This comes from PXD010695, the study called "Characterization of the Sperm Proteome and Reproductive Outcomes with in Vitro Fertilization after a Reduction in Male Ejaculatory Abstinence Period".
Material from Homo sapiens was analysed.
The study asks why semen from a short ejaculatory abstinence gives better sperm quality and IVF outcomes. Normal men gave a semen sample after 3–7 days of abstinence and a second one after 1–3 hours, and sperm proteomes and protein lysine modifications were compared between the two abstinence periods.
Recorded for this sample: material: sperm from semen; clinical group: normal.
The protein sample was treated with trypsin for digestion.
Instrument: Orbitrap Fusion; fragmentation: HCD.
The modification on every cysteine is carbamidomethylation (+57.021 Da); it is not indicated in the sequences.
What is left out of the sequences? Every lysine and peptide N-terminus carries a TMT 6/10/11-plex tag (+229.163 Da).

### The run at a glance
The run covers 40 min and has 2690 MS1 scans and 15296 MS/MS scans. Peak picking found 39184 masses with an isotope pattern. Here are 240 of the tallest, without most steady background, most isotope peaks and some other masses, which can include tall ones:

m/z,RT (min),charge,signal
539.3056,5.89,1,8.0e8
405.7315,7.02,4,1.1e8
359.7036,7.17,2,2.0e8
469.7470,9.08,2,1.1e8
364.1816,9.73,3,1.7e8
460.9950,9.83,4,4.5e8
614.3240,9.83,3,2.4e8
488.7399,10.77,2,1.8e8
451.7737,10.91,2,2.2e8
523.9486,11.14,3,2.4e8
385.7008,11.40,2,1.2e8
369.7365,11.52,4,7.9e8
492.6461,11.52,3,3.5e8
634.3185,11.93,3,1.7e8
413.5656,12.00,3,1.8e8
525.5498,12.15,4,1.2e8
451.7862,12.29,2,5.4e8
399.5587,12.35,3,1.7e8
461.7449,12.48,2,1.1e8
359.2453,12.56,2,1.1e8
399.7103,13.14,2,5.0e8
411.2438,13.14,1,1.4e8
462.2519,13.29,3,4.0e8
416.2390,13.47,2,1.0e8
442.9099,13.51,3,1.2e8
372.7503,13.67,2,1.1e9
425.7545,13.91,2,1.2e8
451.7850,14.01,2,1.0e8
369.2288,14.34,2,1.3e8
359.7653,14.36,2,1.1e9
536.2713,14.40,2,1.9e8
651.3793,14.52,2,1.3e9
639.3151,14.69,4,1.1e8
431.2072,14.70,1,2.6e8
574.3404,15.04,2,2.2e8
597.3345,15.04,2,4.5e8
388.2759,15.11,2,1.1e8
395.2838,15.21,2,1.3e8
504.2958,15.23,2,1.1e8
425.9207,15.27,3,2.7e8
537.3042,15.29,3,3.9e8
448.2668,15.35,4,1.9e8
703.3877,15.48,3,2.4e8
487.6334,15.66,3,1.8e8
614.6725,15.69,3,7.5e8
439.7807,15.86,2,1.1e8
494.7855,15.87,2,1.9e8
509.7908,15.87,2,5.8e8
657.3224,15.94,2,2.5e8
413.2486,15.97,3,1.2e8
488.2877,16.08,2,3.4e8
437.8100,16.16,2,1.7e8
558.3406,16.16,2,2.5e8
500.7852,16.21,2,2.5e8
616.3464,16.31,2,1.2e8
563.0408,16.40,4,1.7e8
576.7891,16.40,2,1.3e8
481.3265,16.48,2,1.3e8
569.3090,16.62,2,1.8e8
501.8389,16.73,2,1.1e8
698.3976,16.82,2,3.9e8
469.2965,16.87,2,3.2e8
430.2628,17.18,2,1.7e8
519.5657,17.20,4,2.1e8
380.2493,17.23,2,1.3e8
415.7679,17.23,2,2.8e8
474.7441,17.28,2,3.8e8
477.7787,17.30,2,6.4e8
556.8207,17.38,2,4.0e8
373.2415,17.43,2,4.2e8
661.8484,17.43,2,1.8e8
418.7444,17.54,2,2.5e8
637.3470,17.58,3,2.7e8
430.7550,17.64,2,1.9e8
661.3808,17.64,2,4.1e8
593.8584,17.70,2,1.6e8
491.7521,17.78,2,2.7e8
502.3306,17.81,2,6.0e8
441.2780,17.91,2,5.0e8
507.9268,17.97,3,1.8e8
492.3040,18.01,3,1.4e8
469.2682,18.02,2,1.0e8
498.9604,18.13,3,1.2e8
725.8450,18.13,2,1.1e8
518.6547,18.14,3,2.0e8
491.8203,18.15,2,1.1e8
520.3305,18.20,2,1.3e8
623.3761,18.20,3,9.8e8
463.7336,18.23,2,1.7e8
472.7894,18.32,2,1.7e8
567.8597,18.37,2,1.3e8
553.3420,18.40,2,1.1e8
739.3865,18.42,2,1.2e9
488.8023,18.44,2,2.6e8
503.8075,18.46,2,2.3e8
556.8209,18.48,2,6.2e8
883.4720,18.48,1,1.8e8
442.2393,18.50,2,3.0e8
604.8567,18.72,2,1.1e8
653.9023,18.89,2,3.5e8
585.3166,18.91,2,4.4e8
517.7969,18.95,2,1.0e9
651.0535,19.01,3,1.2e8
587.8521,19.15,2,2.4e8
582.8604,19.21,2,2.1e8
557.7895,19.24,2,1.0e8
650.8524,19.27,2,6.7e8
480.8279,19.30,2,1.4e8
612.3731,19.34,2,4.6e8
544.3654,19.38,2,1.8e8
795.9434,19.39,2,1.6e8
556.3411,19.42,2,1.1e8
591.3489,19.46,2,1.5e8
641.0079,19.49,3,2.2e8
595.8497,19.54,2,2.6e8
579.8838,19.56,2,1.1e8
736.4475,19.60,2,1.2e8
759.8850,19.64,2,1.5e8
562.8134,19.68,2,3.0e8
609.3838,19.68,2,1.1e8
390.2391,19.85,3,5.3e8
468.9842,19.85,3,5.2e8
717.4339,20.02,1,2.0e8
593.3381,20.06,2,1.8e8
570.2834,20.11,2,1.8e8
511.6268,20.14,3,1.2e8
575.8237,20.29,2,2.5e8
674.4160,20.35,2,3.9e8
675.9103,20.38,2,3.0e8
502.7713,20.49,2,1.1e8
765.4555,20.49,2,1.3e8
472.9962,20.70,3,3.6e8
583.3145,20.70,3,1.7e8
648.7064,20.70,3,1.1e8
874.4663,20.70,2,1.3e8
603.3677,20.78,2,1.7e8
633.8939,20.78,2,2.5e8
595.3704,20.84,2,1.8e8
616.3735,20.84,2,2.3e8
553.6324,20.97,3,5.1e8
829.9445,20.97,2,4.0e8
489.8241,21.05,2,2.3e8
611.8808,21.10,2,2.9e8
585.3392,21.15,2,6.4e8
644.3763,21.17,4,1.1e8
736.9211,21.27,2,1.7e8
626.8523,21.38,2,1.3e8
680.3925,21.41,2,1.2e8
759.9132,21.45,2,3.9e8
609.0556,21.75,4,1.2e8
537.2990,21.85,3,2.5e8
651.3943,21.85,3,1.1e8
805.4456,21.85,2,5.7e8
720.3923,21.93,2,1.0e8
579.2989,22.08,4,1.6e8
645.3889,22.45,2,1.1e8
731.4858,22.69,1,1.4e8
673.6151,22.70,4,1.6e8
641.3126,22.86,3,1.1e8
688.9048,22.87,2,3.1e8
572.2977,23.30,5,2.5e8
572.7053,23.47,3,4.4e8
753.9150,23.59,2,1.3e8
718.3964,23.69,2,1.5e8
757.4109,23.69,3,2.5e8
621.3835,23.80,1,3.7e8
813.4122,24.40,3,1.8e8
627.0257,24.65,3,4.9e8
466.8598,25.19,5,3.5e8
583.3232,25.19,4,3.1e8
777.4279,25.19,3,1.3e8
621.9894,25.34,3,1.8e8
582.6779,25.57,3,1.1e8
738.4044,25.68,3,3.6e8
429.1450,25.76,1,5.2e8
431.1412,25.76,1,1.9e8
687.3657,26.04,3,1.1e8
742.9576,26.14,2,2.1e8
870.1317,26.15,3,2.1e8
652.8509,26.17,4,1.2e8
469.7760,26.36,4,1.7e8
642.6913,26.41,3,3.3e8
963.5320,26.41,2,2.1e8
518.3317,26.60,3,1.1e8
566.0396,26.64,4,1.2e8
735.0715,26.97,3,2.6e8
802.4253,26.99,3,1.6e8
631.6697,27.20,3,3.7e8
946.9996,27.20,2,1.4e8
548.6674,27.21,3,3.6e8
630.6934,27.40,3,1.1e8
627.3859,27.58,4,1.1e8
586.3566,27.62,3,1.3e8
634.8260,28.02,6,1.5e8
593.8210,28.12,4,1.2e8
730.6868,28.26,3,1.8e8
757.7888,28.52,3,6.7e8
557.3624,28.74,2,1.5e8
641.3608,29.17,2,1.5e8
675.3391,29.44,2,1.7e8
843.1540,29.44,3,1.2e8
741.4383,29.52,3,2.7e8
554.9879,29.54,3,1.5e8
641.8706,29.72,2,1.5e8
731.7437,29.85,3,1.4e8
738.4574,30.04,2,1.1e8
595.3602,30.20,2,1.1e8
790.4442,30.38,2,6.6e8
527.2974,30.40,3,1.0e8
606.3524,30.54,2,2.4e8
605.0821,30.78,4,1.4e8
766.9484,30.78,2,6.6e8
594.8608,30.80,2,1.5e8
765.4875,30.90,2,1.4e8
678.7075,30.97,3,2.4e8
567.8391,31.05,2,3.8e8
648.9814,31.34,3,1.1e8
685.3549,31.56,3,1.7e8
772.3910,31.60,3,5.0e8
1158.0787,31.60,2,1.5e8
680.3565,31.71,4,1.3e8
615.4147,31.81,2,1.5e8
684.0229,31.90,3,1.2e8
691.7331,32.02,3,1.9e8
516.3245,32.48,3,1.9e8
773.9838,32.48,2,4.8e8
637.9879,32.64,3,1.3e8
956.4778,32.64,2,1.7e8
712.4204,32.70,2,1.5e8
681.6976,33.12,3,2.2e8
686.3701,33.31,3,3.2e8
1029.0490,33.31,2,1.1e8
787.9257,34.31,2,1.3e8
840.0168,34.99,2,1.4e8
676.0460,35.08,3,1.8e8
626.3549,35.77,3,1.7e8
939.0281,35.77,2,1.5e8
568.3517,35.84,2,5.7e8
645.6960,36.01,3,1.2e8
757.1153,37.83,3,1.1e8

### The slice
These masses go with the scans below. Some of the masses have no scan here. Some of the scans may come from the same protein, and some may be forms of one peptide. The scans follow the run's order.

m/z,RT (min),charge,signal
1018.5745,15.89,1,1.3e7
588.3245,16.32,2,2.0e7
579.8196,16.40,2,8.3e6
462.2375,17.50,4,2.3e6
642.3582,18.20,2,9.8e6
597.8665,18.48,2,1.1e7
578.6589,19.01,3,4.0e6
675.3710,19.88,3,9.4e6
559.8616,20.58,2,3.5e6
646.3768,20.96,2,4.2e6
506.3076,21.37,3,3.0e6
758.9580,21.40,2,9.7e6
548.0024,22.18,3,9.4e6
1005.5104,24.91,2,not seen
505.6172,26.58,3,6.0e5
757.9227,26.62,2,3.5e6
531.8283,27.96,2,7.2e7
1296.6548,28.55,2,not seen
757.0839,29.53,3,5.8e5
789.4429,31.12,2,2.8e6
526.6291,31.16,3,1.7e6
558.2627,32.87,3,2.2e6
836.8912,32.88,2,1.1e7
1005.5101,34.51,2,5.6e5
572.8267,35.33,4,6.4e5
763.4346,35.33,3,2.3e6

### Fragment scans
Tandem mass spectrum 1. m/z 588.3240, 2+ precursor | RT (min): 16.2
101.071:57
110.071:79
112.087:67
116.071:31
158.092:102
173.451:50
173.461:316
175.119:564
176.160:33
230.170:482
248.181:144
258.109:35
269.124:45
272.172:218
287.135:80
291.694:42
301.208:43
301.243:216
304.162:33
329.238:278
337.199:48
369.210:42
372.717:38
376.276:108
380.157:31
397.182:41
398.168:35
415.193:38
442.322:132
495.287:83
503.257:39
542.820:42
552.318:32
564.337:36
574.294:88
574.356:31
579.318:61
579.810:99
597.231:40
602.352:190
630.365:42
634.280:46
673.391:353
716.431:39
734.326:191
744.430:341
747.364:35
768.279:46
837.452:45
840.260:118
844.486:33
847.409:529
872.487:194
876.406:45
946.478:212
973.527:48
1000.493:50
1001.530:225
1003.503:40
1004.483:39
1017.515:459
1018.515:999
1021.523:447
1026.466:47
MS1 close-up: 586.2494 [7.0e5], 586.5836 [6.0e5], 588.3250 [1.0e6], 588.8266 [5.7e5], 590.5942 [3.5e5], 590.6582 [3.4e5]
Fragment assignments: 175.12 y1 +R; 304.16 y2 +E; 503.26 y4 +AQ; 574.29 y5 +A; 734.33 y6 +C; 847.41 y7 +L; 329.24 b1 +V; 442.32 b2 +L; 602.35 b3 +C; 673.39 b4 +A; 744.43 b5 +A; 872.49 b6 +Q; 1001.53 b7 +E; 158.09 y1-NH3; 287.14 y2-NH3; 415.19 y3-NH3; 301.24 a1; 574.36 a3; 716.43 a5; 844.49 a6; 579.32 prec-H2O^2; 579.81 prec-NH3^2; 258.11 internal QE; 101.07 immonium Q; 112.09 immonium R-NH3; 230.17 intact tag
Peptide call: VLCAAQER, 99%
Protein: Rhophilin-2 (RHPN2, Q8IUC4) (or a close relative)

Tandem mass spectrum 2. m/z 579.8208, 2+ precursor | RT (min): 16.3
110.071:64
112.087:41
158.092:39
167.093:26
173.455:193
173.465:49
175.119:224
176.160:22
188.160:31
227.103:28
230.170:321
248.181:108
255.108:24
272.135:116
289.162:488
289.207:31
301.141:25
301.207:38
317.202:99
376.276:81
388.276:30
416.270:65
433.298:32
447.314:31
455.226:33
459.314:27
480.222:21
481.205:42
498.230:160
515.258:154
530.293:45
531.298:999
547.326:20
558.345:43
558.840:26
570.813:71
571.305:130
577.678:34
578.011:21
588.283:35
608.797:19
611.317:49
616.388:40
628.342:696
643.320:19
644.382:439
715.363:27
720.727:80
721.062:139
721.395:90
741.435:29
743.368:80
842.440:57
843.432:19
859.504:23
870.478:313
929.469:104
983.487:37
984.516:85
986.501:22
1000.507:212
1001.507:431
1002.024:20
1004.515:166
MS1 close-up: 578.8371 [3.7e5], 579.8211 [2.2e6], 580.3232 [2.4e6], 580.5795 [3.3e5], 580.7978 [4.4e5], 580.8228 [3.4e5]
Fragment assignments: 175.12 y1 +R; 289.16 y2 +N; 515.26 y4 +PE; 628.34 y5 +I; 743.37 y6 +D; 842.44 y7 +V; 317.20 b1 +S; 416.27 b2 +V; 531.30 b3 +D; 644.38 b4 +I; 741.44 b5 +P; 870.48 b6 +E; 984.52 b7 +N; 158.09 y1-NH3; 272.14 y2-NH3; 498.23 y4-NH3; 611.32 y5-NH3; 289.21 a1; 388.28 a2; 616.39 a4; 570.81 prec-H2O^2; 571.31 prec-NH3^2; 227.10 internal PE; 112.09 immonium R-NH3; 230.17 intact tag
Peptide call: SVDIPENR, 99%
Protein: Isoamyl acetate-hydrolyzing esterase 1 homolog (IAH1, Q2TAA2)

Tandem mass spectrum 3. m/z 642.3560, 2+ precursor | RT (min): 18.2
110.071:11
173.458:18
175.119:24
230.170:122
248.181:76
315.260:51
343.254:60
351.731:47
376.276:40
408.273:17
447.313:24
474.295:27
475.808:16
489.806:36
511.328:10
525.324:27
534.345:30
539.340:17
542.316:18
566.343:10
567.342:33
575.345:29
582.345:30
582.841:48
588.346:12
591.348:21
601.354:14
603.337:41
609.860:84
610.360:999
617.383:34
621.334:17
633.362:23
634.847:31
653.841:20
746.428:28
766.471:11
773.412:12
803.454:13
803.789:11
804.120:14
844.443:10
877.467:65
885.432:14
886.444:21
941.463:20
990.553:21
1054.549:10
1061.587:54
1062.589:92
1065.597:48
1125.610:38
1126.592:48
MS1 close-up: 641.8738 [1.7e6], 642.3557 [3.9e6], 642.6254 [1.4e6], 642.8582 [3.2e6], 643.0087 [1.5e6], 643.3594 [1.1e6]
Fragment assignments: 376.28 y1 +K; 447.31 y2 +A; 534.35 y3 +S; 941.46 y6 +MEM[Oxidation]; 343.25 b1 +I; 474.30 b2 +M; 603.34 b3 +E; 617.38 y4-CH4SO; 746.43 y5-CH4SO; 877.47 y6-CH4SO; 844.44 b6-CH4SO; 315.26 a1; 575.35 a3; 610.36 prec-CH4SO^2; 230.17 intact tag
Peptide call: IMEM[Oxidation]SAK, 90%
Protein: 4-trimethylaminobutyraldehyde dehydrogenase (ALDH9A1, P49189)

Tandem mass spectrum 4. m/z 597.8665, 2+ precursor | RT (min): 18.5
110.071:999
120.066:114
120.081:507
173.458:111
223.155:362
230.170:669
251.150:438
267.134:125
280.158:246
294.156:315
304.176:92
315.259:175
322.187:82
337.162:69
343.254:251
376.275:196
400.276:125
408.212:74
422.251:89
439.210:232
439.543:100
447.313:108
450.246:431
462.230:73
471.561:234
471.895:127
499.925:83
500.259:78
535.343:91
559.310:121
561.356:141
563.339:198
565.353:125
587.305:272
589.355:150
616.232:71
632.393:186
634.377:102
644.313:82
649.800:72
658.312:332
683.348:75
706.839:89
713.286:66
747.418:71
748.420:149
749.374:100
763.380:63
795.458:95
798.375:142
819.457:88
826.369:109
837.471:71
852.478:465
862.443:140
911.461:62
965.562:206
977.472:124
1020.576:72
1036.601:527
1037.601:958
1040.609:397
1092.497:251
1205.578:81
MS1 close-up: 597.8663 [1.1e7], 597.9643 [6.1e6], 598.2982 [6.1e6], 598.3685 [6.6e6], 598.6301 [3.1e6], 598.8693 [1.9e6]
Fragment assignments: 376.28 y1 +K; 447.31 y2 +A; 561.36 y3 +N; 632.39 y4 +A; 795.46 y5 +Y; 852.48 y6 +G; 343.25 b1 +L; 400.28 b2 +G; 563.34 b3 +Y; 634.38 b4 +A; 748.42 b5 +N; 819.46 b6 +A; 315.26 a1; 535.34 a3; 589.36 prec-NH3^2; 230.17 intact tag
Peptide call: LGYANAK, 99%
Protein: Eukaryotic translation initiation factor 2 subunit 3B (EIF2S3B, Q2VIR3) (or a close relative)

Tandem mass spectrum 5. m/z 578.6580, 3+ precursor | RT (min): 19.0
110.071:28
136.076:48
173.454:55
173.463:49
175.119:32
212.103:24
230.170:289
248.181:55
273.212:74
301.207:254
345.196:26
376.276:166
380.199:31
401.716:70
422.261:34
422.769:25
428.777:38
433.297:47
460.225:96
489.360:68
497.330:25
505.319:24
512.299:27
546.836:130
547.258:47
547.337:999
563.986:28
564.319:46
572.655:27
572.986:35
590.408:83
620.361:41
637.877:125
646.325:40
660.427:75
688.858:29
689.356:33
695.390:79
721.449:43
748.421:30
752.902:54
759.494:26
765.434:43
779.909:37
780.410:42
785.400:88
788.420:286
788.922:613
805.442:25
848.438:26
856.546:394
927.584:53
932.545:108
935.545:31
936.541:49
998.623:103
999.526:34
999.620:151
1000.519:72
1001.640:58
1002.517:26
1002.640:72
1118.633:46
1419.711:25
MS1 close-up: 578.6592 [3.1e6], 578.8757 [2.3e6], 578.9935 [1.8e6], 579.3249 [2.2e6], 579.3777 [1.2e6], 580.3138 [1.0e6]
Fragment assignments: 376.28 y1 +K; 489.36 y2 +L; 590.41 y3 +T; 721.45 y4 +M; 932.55 y6 +PN; 637.88 y9^2 +SVR; 695.39 y10^2 +D; 345.20 b1 +D; 460.23 b2 +D; 547.26 b3 +S; 646.33 b4 +V; 401.72 b5^2 +R; 785.40 b5-NH3; 572.66 prec-H2O^3; 572.99 prec-NH3^3; 230.17 intact tag
Peptide call: DDSVRPNMTLK, 99%
Protein: Intermembrane lipid transfer protein VPS13C (VPS13C, Q709C8)
Looks chimeric with: APVGGLGK, 2+, precursor 578.88. Ions: 433.30 y2; 497.33 b3; 660.43 y5; 759.49 y6; 856.55 y7

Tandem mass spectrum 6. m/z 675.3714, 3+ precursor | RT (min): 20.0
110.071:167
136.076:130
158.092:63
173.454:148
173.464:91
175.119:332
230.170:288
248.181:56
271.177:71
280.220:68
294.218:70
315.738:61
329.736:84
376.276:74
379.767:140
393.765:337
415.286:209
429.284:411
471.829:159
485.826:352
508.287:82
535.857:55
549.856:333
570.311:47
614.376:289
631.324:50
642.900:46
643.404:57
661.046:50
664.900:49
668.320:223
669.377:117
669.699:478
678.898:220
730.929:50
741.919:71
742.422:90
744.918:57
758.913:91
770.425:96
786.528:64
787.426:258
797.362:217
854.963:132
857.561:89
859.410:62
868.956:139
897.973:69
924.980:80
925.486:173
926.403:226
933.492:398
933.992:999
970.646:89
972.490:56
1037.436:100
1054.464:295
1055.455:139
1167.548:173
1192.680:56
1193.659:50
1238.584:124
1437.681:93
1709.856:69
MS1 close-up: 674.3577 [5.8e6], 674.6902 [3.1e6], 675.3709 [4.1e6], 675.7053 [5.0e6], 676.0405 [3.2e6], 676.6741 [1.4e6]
Fragment assignments: 175.12 y1 +R; 508.29 y4 +GYL; 668.32 y5 +C; 797.36 y6 +E; 926.40 y7 +E; 1054.46 y8 +Q; 1167.55 y9 +L; 1238.58 y10 +A; 1437.68 y12 +AQ; 294.22 b1^2 +K; 329.74 b2^2 +A; 786.53 b3 +Q; 393.77 b3^2; 857.56 b4 +A; 429.28 b4^2; 970.65 b5 +L; 485.83 b5^2; 549.86 b6^2 +Q; 614.38 b7^2 +E; 678.90 b8^2 +E; 758.91 b9^2 +C; 787.43 b10^2 +G; 868.96 b11^2 +Y; 158.09 y1-NH3; 271.18 y2-NH3; 1037.44 y8-NH3; 669.70 prec-NH3^3; 136.08 immonium Y; 230.17 intact tag
Peptide call: KAQALQEECGYLR, 99%
Protein: Neurofilament heavy polypeptide (NEFH, P12036)

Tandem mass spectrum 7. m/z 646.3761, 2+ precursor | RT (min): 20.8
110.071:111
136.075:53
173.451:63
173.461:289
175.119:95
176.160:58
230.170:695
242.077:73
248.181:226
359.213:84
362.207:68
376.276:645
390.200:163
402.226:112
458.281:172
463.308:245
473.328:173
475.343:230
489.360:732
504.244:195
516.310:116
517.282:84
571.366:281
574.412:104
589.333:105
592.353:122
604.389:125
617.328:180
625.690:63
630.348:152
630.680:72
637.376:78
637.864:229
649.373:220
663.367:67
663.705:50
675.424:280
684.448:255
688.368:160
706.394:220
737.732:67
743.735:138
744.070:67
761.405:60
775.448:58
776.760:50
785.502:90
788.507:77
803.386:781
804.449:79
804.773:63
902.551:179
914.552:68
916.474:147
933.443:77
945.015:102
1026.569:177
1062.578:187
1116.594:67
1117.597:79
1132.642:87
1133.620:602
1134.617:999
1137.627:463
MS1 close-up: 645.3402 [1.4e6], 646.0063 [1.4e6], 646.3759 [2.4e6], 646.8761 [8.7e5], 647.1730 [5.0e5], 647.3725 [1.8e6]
Fragment assignments: 376.28 y1 +K; 489.36 y2 +I; 604.39 y3 +D; 675.42 y4 +A; 788.51 y5 +I; 902.55 y6 +N; 390.20 b1 +C; 504.24 b2 +N; 617.33 b3 +I; 688.37 b4 +A; 803.39 b5 +D; 916.47 b6 +I; 362.21 a1; 589.33 a3; 637.38 prec-H2O^2; 637.86 prec-NH3^2; 230.17 intact tag
Peptide call: CNIADIK, 99%
Protein: Intermembrane lipid transfer protein VPS13C (VPS13C, Q709C8)

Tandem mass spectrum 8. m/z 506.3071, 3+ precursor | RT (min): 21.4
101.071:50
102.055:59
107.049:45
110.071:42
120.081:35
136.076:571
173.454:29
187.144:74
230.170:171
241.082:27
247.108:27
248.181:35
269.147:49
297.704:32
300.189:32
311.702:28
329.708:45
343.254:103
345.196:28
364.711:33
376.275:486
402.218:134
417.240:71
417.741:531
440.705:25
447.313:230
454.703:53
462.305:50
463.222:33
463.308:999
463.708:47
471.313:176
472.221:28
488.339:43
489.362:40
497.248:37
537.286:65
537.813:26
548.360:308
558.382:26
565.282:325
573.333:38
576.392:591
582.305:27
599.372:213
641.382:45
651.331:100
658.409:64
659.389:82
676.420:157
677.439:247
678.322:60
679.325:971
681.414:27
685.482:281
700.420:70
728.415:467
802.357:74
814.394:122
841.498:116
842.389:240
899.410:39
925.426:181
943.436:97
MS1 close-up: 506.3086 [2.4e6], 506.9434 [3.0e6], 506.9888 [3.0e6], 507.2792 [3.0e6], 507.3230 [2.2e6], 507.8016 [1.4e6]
Fragment assignments: 376.28 y1 +K; 447.31 y2 +A; 548.36 y3 +T; 676.42 y4 +Q; 343.25 b1 +I; 471.31 b2 +Q; 599.37 b3 +Q; 728.42 b4 +E; 841.50 b5 +L; 658.41 y4-H2O; 659.39 y4-NH3; 329.71 y4-H2O^2; 700.42 a4; 101.07 immonium Q; 102.06 immonium E; 230.17 intact tag
Peptide call: IQQELQTAK, 99%
Protein: Charged multivesicular body protein 4a (CHMP4A, Q9BY43)
Looks chimeric with: DGYNYTLSK, 3+, precursor 506.94. Ions: 402.22 b2; 463.31 y2; 565.28 b3; 576.39 y3; 677.44 y4; 679.33 b4; 842.39 b5; 943.44 b6

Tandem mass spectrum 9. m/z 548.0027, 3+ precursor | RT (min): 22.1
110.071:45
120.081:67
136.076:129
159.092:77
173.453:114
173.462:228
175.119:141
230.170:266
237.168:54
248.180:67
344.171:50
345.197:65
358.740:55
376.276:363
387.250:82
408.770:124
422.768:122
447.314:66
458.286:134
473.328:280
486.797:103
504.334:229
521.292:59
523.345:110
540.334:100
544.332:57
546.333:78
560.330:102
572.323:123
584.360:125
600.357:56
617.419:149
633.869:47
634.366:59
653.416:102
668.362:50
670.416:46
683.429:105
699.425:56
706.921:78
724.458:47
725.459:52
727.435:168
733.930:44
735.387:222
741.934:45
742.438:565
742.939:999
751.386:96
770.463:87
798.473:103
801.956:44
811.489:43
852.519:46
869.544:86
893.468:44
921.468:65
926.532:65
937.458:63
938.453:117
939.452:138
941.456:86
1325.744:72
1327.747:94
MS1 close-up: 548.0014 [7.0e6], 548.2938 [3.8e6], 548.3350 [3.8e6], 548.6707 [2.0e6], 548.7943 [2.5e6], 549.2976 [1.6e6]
Fragment assignments: 376.28 y1 +K; 523.35 y2 +F; 670.42 y3 +F; 727.44 y4 +G; 798.47 y5 +A; 926.53 y7 +GA; 358.74 b2^2 +KE; 387.25 b3^2 +G; 422.77 b4^2 +A; 458.29 b5^2 +A; 486.80 b6^2 +G; 560.33 b7^2 +F; 633.87 b8^2 +F; 120.08 immonium F; 230.17 intact tag; 634.37 b8^2 isotope
Peptide call: KEGAAGFFK, 99%
Protein: Intermembrane lipid transfer protein VPS13C (VPS13C, Q709C8)

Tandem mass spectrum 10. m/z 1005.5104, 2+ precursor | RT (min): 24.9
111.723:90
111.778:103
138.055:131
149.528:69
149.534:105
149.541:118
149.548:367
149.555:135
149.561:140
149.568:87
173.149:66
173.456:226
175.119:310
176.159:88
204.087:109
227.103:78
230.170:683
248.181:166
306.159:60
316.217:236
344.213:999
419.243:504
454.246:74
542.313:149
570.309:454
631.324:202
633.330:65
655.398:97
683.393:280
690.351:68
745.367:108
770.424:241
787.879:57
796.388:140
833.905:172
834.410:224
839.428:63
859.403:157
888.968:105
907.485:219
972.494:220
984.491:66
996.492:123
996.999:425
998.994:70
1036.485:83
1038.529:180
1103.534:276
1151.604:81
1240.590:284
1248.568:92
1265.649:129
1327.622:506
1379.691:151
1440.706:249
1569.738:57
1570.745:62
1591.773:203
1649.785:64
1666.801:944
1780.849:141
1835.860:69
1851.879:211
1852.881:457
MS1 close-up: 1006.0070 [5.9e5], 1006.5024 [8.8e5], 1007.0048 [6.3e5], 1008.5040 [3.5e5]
Fragment assignments: 175.12 y1 +R; 306.16 y2 +M; 419.24 y3 +I; 631.32 y5 +PD; 745.37 y6 +N; 859.40 y7 +N; 972.49 y8 +L; 1103.53 y9 +M; 1240.59 y10 +H; 1327.62 y11 +S; 1440.71 y12 +I; 1569.74 y13 +E; 1666.80 y14 +P; 833.91 y14^2; 344.21 b1 +N; 570.31 b3 +PE; 683.39 b4 +I; 770.42 b5 +S; 907.49 b6 +H; 1038.53 b7 +M; 1151.60 b8 +L; 1265.65 b9 +N; 633.33 b9^2; 1379.69 b10 +N; 690.35 b10^2; 1591.77 b12 +PD; 796.39 b12^2; 1649.79 y14-NH3; 787.88 b12-NH3^2; 316.22 a1; 542.31 a3; 655.40 a4; 997.00 prec-NH3^2; 227.10 internal PE; 230.17 intact tag; 834.41 y14^2 isotope; 1570.75 y13 isotope
Peptide call: NPEISHMLNNPDIMR, 99%
Protein: Ubiquilin-1 (UBQLN1, Q9UMX0)

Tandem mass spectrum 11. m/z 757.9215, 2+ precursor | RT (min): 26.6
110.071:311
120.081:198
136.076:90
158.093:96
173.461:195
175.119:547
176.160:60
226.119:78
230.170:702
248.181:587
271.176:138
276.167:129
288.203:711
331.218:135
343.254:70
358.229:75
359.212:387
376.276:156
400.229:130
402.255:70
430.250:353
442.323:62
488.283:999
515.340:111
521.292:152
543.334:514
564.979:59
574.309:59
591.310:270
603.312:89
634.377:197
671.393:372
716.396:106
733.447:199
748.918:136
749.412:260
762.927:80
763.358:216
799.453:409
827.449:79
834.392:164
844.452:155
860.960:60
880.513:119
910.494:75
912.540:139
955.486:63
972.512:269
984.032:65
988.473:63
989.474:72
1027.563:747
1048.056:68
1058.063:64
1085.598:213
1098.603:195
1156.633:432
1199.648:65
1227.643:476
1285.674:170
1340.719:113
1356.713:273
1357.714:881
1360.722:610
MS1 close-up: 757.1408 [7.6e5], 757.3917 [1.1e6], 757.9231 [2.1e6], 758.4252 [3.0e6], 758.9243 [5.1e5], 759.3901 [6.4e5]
Fragment assignments: 175.12 y1 +R; 288.20 y2 +L; 488.28 y4 +AE; 603.31 y5 +D; 716.40 y6 +L; 844.45 y7 +Q; 972.51 y8 +Q; 1085.60 y9 +I; 1156.63 y10 +A; 359.21 b1 +E; 430.25 b2 +A; 543.33 b3 +I; 671.39 b4 +Q; 799.45 b5 +Q; 912.54 b6 +L; 1027.56 b7 +D; 1098.60 b8 +A; 1227.64 b9 +E; 1340.72 b10 +L; 158.09 y1-NH3; 271.18 y2-NH3; 955.49 y8-NH3; 331.22 a1; 402.26 a2; 515.34 a3; 1199.65 a9; 748.92 prec-H2O^2; 749.41 prec-NH3^2; 230.17 intact tag
Peptide call: EAIQQLDAELR, 99%
Protein: Neurofilament heavy polypeptide (NEFH, P12036)

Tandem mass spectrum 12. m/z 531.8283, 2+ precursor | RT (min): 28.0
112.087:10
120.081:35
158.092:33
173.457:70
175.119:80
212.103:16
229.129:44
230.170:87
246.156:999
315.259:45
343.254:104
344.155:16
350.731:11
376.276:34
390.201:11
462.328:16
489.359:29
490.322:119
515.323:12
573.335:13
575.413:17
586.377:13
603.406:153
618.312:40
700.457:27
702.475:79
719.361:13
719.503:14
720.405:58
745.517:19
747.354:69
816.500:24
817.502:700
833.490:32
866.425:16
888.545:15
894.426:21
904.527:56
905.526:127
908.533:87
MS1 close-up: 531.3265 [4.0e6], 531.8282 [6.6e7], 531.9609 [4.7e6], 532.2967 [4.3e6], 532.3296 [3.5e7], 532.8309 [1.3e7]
Fragment assignments: 175.12 y1 +R; 246.16 y2 +A; 573.34 y5 +IVD; 720.41 y6 +F; 343.25 b1 +L; 490.32 b2 +F; 603.41 b3 +I; 702.48 b4 +V; 817.50 b5 +D; 888.55 b6 +A; 158.09 y1-NH3; 229.13 y2-NH3; 344.16 y3-NH3; 315.26 a1; 462.33 a2; 575.41 a3; 112.09 immonium R-NH3; 120.08 immonium F; 230.17 intact tag
Peptide call: LFIVDAR, 80%

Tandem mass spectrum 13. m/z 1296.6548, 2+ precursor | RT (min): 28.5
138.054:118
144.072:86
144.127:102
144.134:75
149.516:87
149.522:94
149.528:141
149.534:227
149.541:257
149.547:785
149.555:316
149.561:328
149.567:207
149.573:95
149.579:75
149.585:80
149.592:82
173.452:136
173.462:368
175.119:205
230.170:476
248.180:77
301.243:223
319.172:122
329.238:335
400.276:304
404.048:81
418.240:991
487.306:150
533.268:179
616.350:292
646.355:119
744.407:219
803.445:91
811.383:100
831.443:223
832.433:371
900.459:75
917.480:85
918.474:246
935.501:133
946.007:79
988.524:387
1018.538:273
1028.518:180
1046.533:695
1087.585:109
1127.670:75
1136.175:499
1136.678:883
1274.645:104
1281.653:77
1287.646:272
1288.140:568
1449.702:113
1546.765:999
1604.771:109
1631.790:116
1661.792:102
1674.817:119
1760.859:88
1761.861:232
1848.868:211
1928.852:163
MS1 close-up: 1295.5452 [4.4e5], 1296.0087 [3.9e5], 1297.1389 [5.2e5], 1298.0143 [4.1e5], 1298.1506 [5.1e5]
Fragment assignments: 175.12 y1 +R; 319.17 y3 +GS; 418.24 y4 +V; 533.27 y5 +D; 646.36 y6 +I; 832.43 y7 +W; 988.52 y9 +GV; 1087.59 y10 +V; 1449.70 y13 +TCT; 1546.77 y14 +P; 1674.82 y15 +Q; 1761.86 y16 +S; 1848.87 y17 +S; 329.24 b1 +V; 400.28 b2 +A; 487.31 b3 +S; 616.35 b4 +E; 744.41 b5 +Q; 831.44 b6 +S; 918.47 b7 +S; 1046.53 b8 +Q; 1604.77 b13; 1661.79 b14 +G; 1760.86 b15 +V; 900.46 b7-H2O; 1028.52 b8-H2O; 301.24 a1; 803.45 a6; 1018.54 a8; 1287.65 prec-H2O^2; 1288.14 prec-NH3^2; 230.17 intact tag
Peptide call: VASEQSSQPTCTVGVWIDVGSR, 99%
Protein: Cytochrome b-c1 complex subunit 1, mitochondrial (UQCRC1, P31930)

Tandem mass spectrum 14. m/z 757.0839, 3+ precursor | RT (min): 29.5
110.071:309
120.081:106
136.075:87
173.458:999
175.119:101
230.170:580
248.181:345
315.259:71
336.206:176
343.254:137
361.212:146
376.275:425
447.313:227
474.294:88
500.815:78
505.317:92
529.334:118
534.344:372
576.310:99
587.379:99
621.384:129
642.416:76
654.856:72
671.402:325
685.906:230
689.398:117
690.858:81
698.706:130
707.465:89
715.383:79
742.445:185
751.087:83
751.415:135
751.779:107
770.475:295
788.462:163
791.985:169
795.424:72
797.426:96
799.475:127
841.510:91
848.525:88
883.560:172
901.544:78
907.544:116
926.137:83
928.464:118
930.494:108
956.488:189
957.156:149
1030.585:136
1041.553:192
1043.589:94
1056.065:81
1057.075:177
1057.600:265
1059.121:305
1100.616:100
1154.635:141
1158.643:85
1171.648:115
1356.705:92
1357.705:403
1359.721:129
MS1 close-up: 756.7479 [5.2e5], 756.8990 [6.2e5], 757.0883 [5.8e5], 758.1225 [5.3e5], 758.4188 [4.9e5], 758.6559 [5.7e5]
Fragment assignments: 376.28 y1 +K; 447.31 y2 +A; 534.34 y3 +S; 671.40 y4 +H; 336.21 y4^2; 841.51 y6 +AV; 343.25 b1 +I; 529.33 b2 +W; 642.42 b3 +L; 770.48 b4 +Q; 883.56 b5 +L; 1043.59 b6 +C; 1100.62 b7 +G; 1171.65 b8 +A; 315.26 a1; 751.09 prec-H2O^3; 751.42 prec-NH3^3; 110.07 immonium H; 230.17 intact tag
Peptide call: IWLQLCGAQEAVHSAK, 90%
Protein: NEDD4-binding protein 1 (N4BP1, O75113)
Looks chimeric with: LDKGQIQEIVLVGGSTR, 3+, precursor 757.79. Ions: 175.12 y1; 576.31 y6; 689.40 y7; 788.46 y8; 901.54 y9; 1030.59 y10; 1158.64 y11

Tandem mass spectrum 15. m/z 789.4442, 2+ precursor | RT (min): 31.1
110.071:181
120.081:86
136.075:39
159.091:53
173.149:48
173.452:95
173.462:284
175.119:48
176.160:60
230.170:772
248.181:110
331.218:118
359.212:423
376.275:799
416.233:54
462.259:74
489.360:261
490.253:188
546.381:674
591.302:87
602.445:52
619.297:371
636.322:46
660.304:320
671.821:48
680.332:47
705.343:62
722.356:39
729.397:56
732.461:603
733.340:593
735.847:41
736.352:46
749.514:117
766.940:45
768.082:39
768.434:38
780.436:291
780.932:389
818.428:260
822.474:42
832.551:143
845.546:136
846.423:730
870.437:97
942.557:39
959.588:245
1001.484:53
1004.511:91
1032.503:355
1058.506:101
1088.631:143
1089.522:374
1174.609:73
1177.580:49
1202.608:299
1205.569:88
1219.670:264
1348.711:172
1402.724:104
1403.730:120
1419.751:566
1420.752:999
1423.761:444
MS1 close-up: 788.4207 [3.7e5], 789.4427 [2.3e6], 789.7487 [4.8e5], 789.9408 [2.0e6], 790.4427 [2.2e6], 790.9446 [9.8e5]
Fragment assignments: 376.28 y1 +K; 489.36 y2 +I; 546.38 y3 +G; 732.46 y4 +W; 845.55 y5 +L; 959.59 y6 +N; 1088.63 y7 +E; 1219.67 y8 +M; 359.21 b1 +E; 490.25 b2 +M; 619.30 b3 +E; 733.34 b4 +N; 846.42 b5 +L; 1032.50 b6 +W; 1089.52 b7 +G; 1202.61 b8 +I; 942.56 y6-NH3; 331.22 a1; 462.26 a2; 591.30 a3; 705.34 a4; 818.43 a5; 1004.51 a6; 1174.61 a8; 780.44 prec-H2O^2; 780.93 prec-NH3^2; 159.09 immonium W; 230.17 intact tag
Peptide call: EMENLWGIK, 99%
Protein: Intermembrane lipid transfer protein VPS13C (VPS13C, Q709C8)

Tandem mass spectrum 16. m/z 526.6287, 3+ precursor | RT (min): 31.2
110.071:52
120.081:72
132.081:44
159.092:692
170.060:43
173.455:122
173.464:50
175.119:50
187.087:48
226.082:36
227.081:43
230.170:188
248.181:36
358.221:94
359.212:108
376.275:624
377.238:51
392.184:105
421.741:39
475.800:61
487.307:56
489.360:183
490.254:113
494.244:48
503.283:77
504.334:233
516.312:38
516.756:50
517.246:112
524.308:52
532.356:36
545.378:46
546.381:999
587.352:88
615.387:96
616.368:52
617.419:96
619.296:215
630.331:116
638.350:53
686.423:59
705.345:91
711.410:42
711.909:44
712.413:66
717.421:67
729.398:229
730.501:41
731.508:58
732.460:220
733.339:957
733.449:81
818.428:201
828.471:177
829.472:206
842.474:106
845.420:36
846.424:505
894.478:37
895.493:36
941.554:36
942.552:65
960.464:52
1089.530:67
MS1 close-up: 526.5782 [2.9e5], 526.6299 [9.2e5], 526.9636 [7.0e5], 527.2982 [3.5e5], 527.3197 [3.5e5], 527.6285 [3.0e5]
The same neutral mass as scan 15, at another charge and at about the same time. Recurring here: scan 15's b3, b4, b5, b7, y1, y2, y3 and y4.
Fragment assignments: 376.28 y1 +K; 489.36 y2 +I; 546.38 y3 +G; 732.46 y4 +W; 359.21 b1 +E; 490.25 b2 +M; 619.30 b3 +E; 733.34 b4 +N; 846.42 b5 +L; 1089.53 b7 +WG; 358.22 y4-NH3^2; 942.55 y6-NH3; 705.35 a4; 818.43 a5; 159.09 immonium W; 230.17 intact tag
Peptide call: EMENLWGIK, 99%
Protein: Intermembrane lipid transfer protein VPS13C (VPS13C, Q709C8)

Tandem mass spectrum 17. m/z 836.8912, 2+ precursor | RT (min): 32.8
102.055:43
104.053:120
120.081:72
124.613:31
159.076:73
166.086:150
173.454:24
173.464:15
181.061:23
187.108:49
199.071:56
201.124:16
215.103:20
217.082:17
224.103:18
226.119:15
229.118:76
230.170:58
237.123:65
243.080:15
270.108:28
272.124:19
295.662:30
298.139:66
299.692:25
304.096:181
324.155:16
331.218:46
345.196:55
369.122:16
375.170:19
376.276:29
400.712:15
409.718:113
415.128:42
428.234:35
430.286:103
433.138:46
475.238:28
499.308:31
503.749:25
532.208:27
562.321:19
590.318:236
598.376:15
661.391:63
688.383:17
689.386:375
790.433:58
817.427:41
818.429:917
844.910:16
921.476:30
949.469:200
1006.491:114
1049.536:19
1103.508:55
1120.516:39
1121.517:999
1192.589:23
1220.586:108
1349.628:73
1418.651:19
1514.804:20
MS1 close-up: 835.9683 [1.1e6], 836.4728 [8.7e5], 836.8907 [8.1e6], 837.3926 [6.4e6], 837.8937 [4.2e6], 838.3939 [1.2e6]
Fragment assignments: 166.09 y1 +F; 237.12 y2 +A; 324.16 y3 +S; 331.22 b1 +T; 430.29 b2 +V; 590.32 b3 +C; 689.39 b4 +V; 818.43 b5 +E; 949.47 b6 +M; 1006.49 b7 +G; 1121.52 b8 +D; 1220.59 b9 +V; 1349.63 b10 +E; 1103.51 b8-H2O; 1418.65 b11-H2O; 562.32 a3; 661.39 a4; 790.43 a5; 921.48 a6; 1192.59 a9; 159.08 internal SA; 187.11 internal DV-CO; 199.07 internal ES-H2O; 201.12 internal VE-CO; 215.10 internal DV; 217.08 internal ES; 229.12 internal VE; 272.12 internal GDV; 304.10 internal MGD; 433.14 internal EMGD; 102.06 immonium E; 104.05 immonium M; 120.08 immonium F; 230.17 intact tag
Peptide call: TVCVEMGDVESAF, 99%
Protein: 4-trimethylaminobutyraldehyde dehydrogenase (ALDH9A1, P49189)

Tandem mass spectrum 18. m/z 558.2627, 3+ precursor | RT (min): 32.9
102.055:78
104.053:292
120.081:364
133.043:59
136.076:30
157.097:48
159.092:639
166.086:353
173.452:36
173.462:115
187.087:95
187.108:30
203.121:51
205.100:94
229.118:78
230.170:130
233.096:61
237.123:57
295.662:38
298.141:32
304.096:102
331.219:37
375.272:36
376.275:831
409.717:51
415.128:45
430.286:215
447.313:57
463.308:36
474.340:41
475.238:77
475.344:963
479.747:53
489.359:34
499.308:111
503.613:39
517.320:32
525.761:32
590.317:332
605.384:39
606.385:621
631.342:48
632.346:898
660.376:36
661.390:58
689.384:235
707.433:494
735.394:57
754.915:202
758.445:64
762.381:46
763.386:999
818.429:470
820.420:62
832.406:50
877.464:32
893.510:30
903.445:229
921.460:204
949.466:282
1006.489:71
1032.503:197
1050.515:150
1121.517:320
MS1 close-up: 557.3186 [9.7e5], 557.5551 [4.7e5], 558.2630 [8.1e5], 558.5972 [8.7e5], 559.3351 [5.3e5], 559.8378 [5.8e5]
The same neutral mass as scan 17, at another charge and at about the same time. Shared peaks include that scan's b3, b4, b5, b6, b7, b8, y1 and y2.
Fragment assignments: 166.09 y1 +F; 237.12 y2 +A; 331.22 b1 +T; 430.29 b2 +V; 590.32 b3 +C; 689.38 b4 +V; 818.43 b5 +E; 949.47 b6 +M; 1006.49 b7 +G; 1121.52 b8 +D; 661.39 a4; 304.10 internal MGD; 102.06 immonium E; 104.05 immonium M; 120.08 immonium F; 133.04 immonium C(cam); 230.17 intact tag
Peptide call: TVCVEMGDVESAF, 99%
Protein: 4-trimethylaminobutyraldehyde dehydrogenase (ALDH9A1, P49189)

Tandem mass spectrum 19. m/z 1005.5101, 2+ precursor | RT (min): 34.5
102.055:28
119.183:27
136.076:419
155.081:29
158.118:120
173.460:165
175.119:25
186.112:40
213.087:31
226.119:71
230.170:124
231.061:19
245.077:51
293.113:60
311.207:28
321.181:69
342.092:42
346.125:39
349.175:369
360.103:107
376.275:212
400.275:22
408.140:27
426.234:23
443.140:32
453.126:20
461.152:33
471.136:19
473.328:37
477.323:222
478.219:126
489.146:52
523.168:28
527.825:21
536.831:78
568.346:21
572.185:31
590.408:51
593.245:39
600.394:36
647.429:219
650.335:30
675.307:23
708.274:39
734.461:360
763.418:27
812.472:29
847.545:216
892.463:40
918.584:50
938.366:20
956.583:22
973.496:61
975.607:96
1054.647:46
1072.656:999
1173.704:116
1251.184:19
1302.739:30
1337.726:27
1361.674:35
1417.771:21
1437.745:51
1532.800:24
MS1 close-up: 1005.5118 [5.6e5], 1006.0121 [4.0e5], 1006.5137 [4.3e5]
Fragment assignments: nothing assigned
Peptide call: no confident match

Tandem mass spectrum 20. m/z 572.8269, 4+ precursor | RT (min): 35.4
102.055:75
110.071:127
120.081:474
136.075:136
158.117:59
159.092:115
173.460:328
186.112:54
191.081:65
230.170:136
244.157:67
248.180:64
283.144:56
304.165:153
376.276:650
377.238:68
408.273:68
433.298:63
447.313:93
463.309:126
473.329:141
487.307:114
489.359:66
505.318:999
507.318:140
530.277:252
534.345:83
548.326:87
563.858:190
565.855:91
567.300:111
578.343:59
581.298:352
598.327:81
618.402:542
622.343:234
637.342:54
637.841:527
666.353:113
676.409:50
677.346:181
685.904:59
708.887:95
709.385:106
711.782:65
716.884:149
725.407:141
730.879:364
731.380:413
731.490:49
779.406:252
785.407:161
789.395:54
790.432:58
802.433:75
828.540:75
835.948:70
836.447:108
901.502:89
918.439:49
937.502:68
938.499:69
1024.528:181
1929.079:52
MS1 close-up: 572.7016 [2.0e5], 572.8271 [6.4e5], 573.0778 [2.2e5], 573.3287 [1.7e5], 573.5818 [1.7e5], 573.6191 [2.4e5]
Fragment assignments: 376.28 y1 +K; 505.32 y2 +E; 618.40 y3 +I; 731.49 y4 +L; 828.54 y5 +P; 530.28 b3 +GNE; 677.35 b4 +F; 790.43 b5 +L; 937.50 b6 +F; 1024.53 b7 +S; 581.30 b8^2 +H; 637.84 b9^2 +L; 730.88 b10^2 +W; 779.41 b11^2 +P; 835.95 b12^2 +L; 487.31 y2-H2O; 244.16 y2-H2O^2; 102.06 immonium E; 110.07 immonium H; 120.08 immonium F; 159.09 immonium W; 230.17 intact tag; 731.38 b10^2 isotope; 836.45 b12^2 isotope; 938.50 b6 isotope
Peptide call: GNEFLFSHLWPLIEK, 99%
Protein: Isoamyl acetate-hydrolyzing esterase 1 homolog (IAH1, Q2TAA2)

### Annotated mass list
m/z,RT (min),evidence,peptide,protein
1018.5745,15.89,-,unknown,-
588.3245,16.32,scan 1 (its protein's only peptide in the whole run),VLCAAQER,RHPN2 (or a close relative) (rests on one peptide)
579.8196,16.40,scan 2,SVDIPENR,IAH1
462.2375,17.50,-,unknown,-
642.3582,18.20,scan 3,IMEM[Oxidation]SAK,ALDH9A1
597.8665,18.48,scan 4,LGYANAK,EIF2S3B (or a close relative)
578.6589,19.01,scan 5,DDSVRPNMTLK,VPS13C
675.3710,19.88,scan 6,KAQALQEECGYLR,NEFH
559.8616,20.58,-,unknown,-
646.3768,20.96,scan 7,CNIADIK,VPS13C
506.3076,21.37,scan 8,IQQELQTAK,CHMP4A
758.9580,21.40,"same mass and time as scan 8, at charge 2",IQQELQTAK,CHMP4A
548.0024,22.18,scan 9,KEGAAGFFK,VPS13C
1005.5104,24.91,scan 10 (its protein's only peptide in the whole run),NPEISHMLNNPDIMR,UBQLN1 (rests on one peptide)
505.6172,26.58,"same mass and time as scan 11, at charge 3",EAIQQLDAELR,NEFH
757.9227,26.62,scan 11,EAIQQLDAELR,NEFH
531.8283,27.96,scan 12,LFIVDAR (uncertain),-
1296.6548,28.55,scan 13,VASEQSSQPTCTVGVWIDVGSR,UQCRC1
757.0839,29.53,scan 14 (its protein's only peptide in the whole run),IWLQLCGAQEAVHSAK,N4BP1 (rests on one peptide)
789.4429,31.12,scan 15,EMENLWGIK,VPS13C
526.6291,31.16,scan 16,EMENLWGIK,VPS13C
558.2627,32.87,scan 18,TVCVEMGDVESAF,ALDH9A1
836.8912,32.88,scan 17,TVCVEMGDVESAF,ALDH9A1
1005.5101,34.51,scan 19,unknown,-
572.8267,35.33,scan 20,GNEFLFSHLWPLIEK,IAH1
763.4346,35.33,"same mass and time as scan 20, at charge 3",GNEFLFSHLWPLIEK,IAH1

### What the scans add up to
- Scans 2 and 20: 2 peptides of Isoamyl acetate-hydrolyzing esterase 1 homolog (IAH1, Q2TAA2). These scans cover residues 120-127 and 204-218 of its 248 residues.
- Scans 3, 17 and 18: 2 peptides of 4-trimethylaminobutyraldehyde dehydrogenase (ALDH9A1, P49189). These scans cover residues 240-246 and 482-494 of its 494 residues.
- Scans 5, 7, 9, 15 and 16: 4 peptides of Intermembrane lipid transfer protein VPS13C (VPS13C, Q709C8). These scans cover residues 1617-1623, 2096-2106, 2234-2242 and 3545-3553 of its 3753 residues.
- Scans 6 and 11: 2 peptides of Neurofilament heavy polypeptide (NEFH, P12036). These scans cover residues 219-231 and 362-372 of its 1020 residues.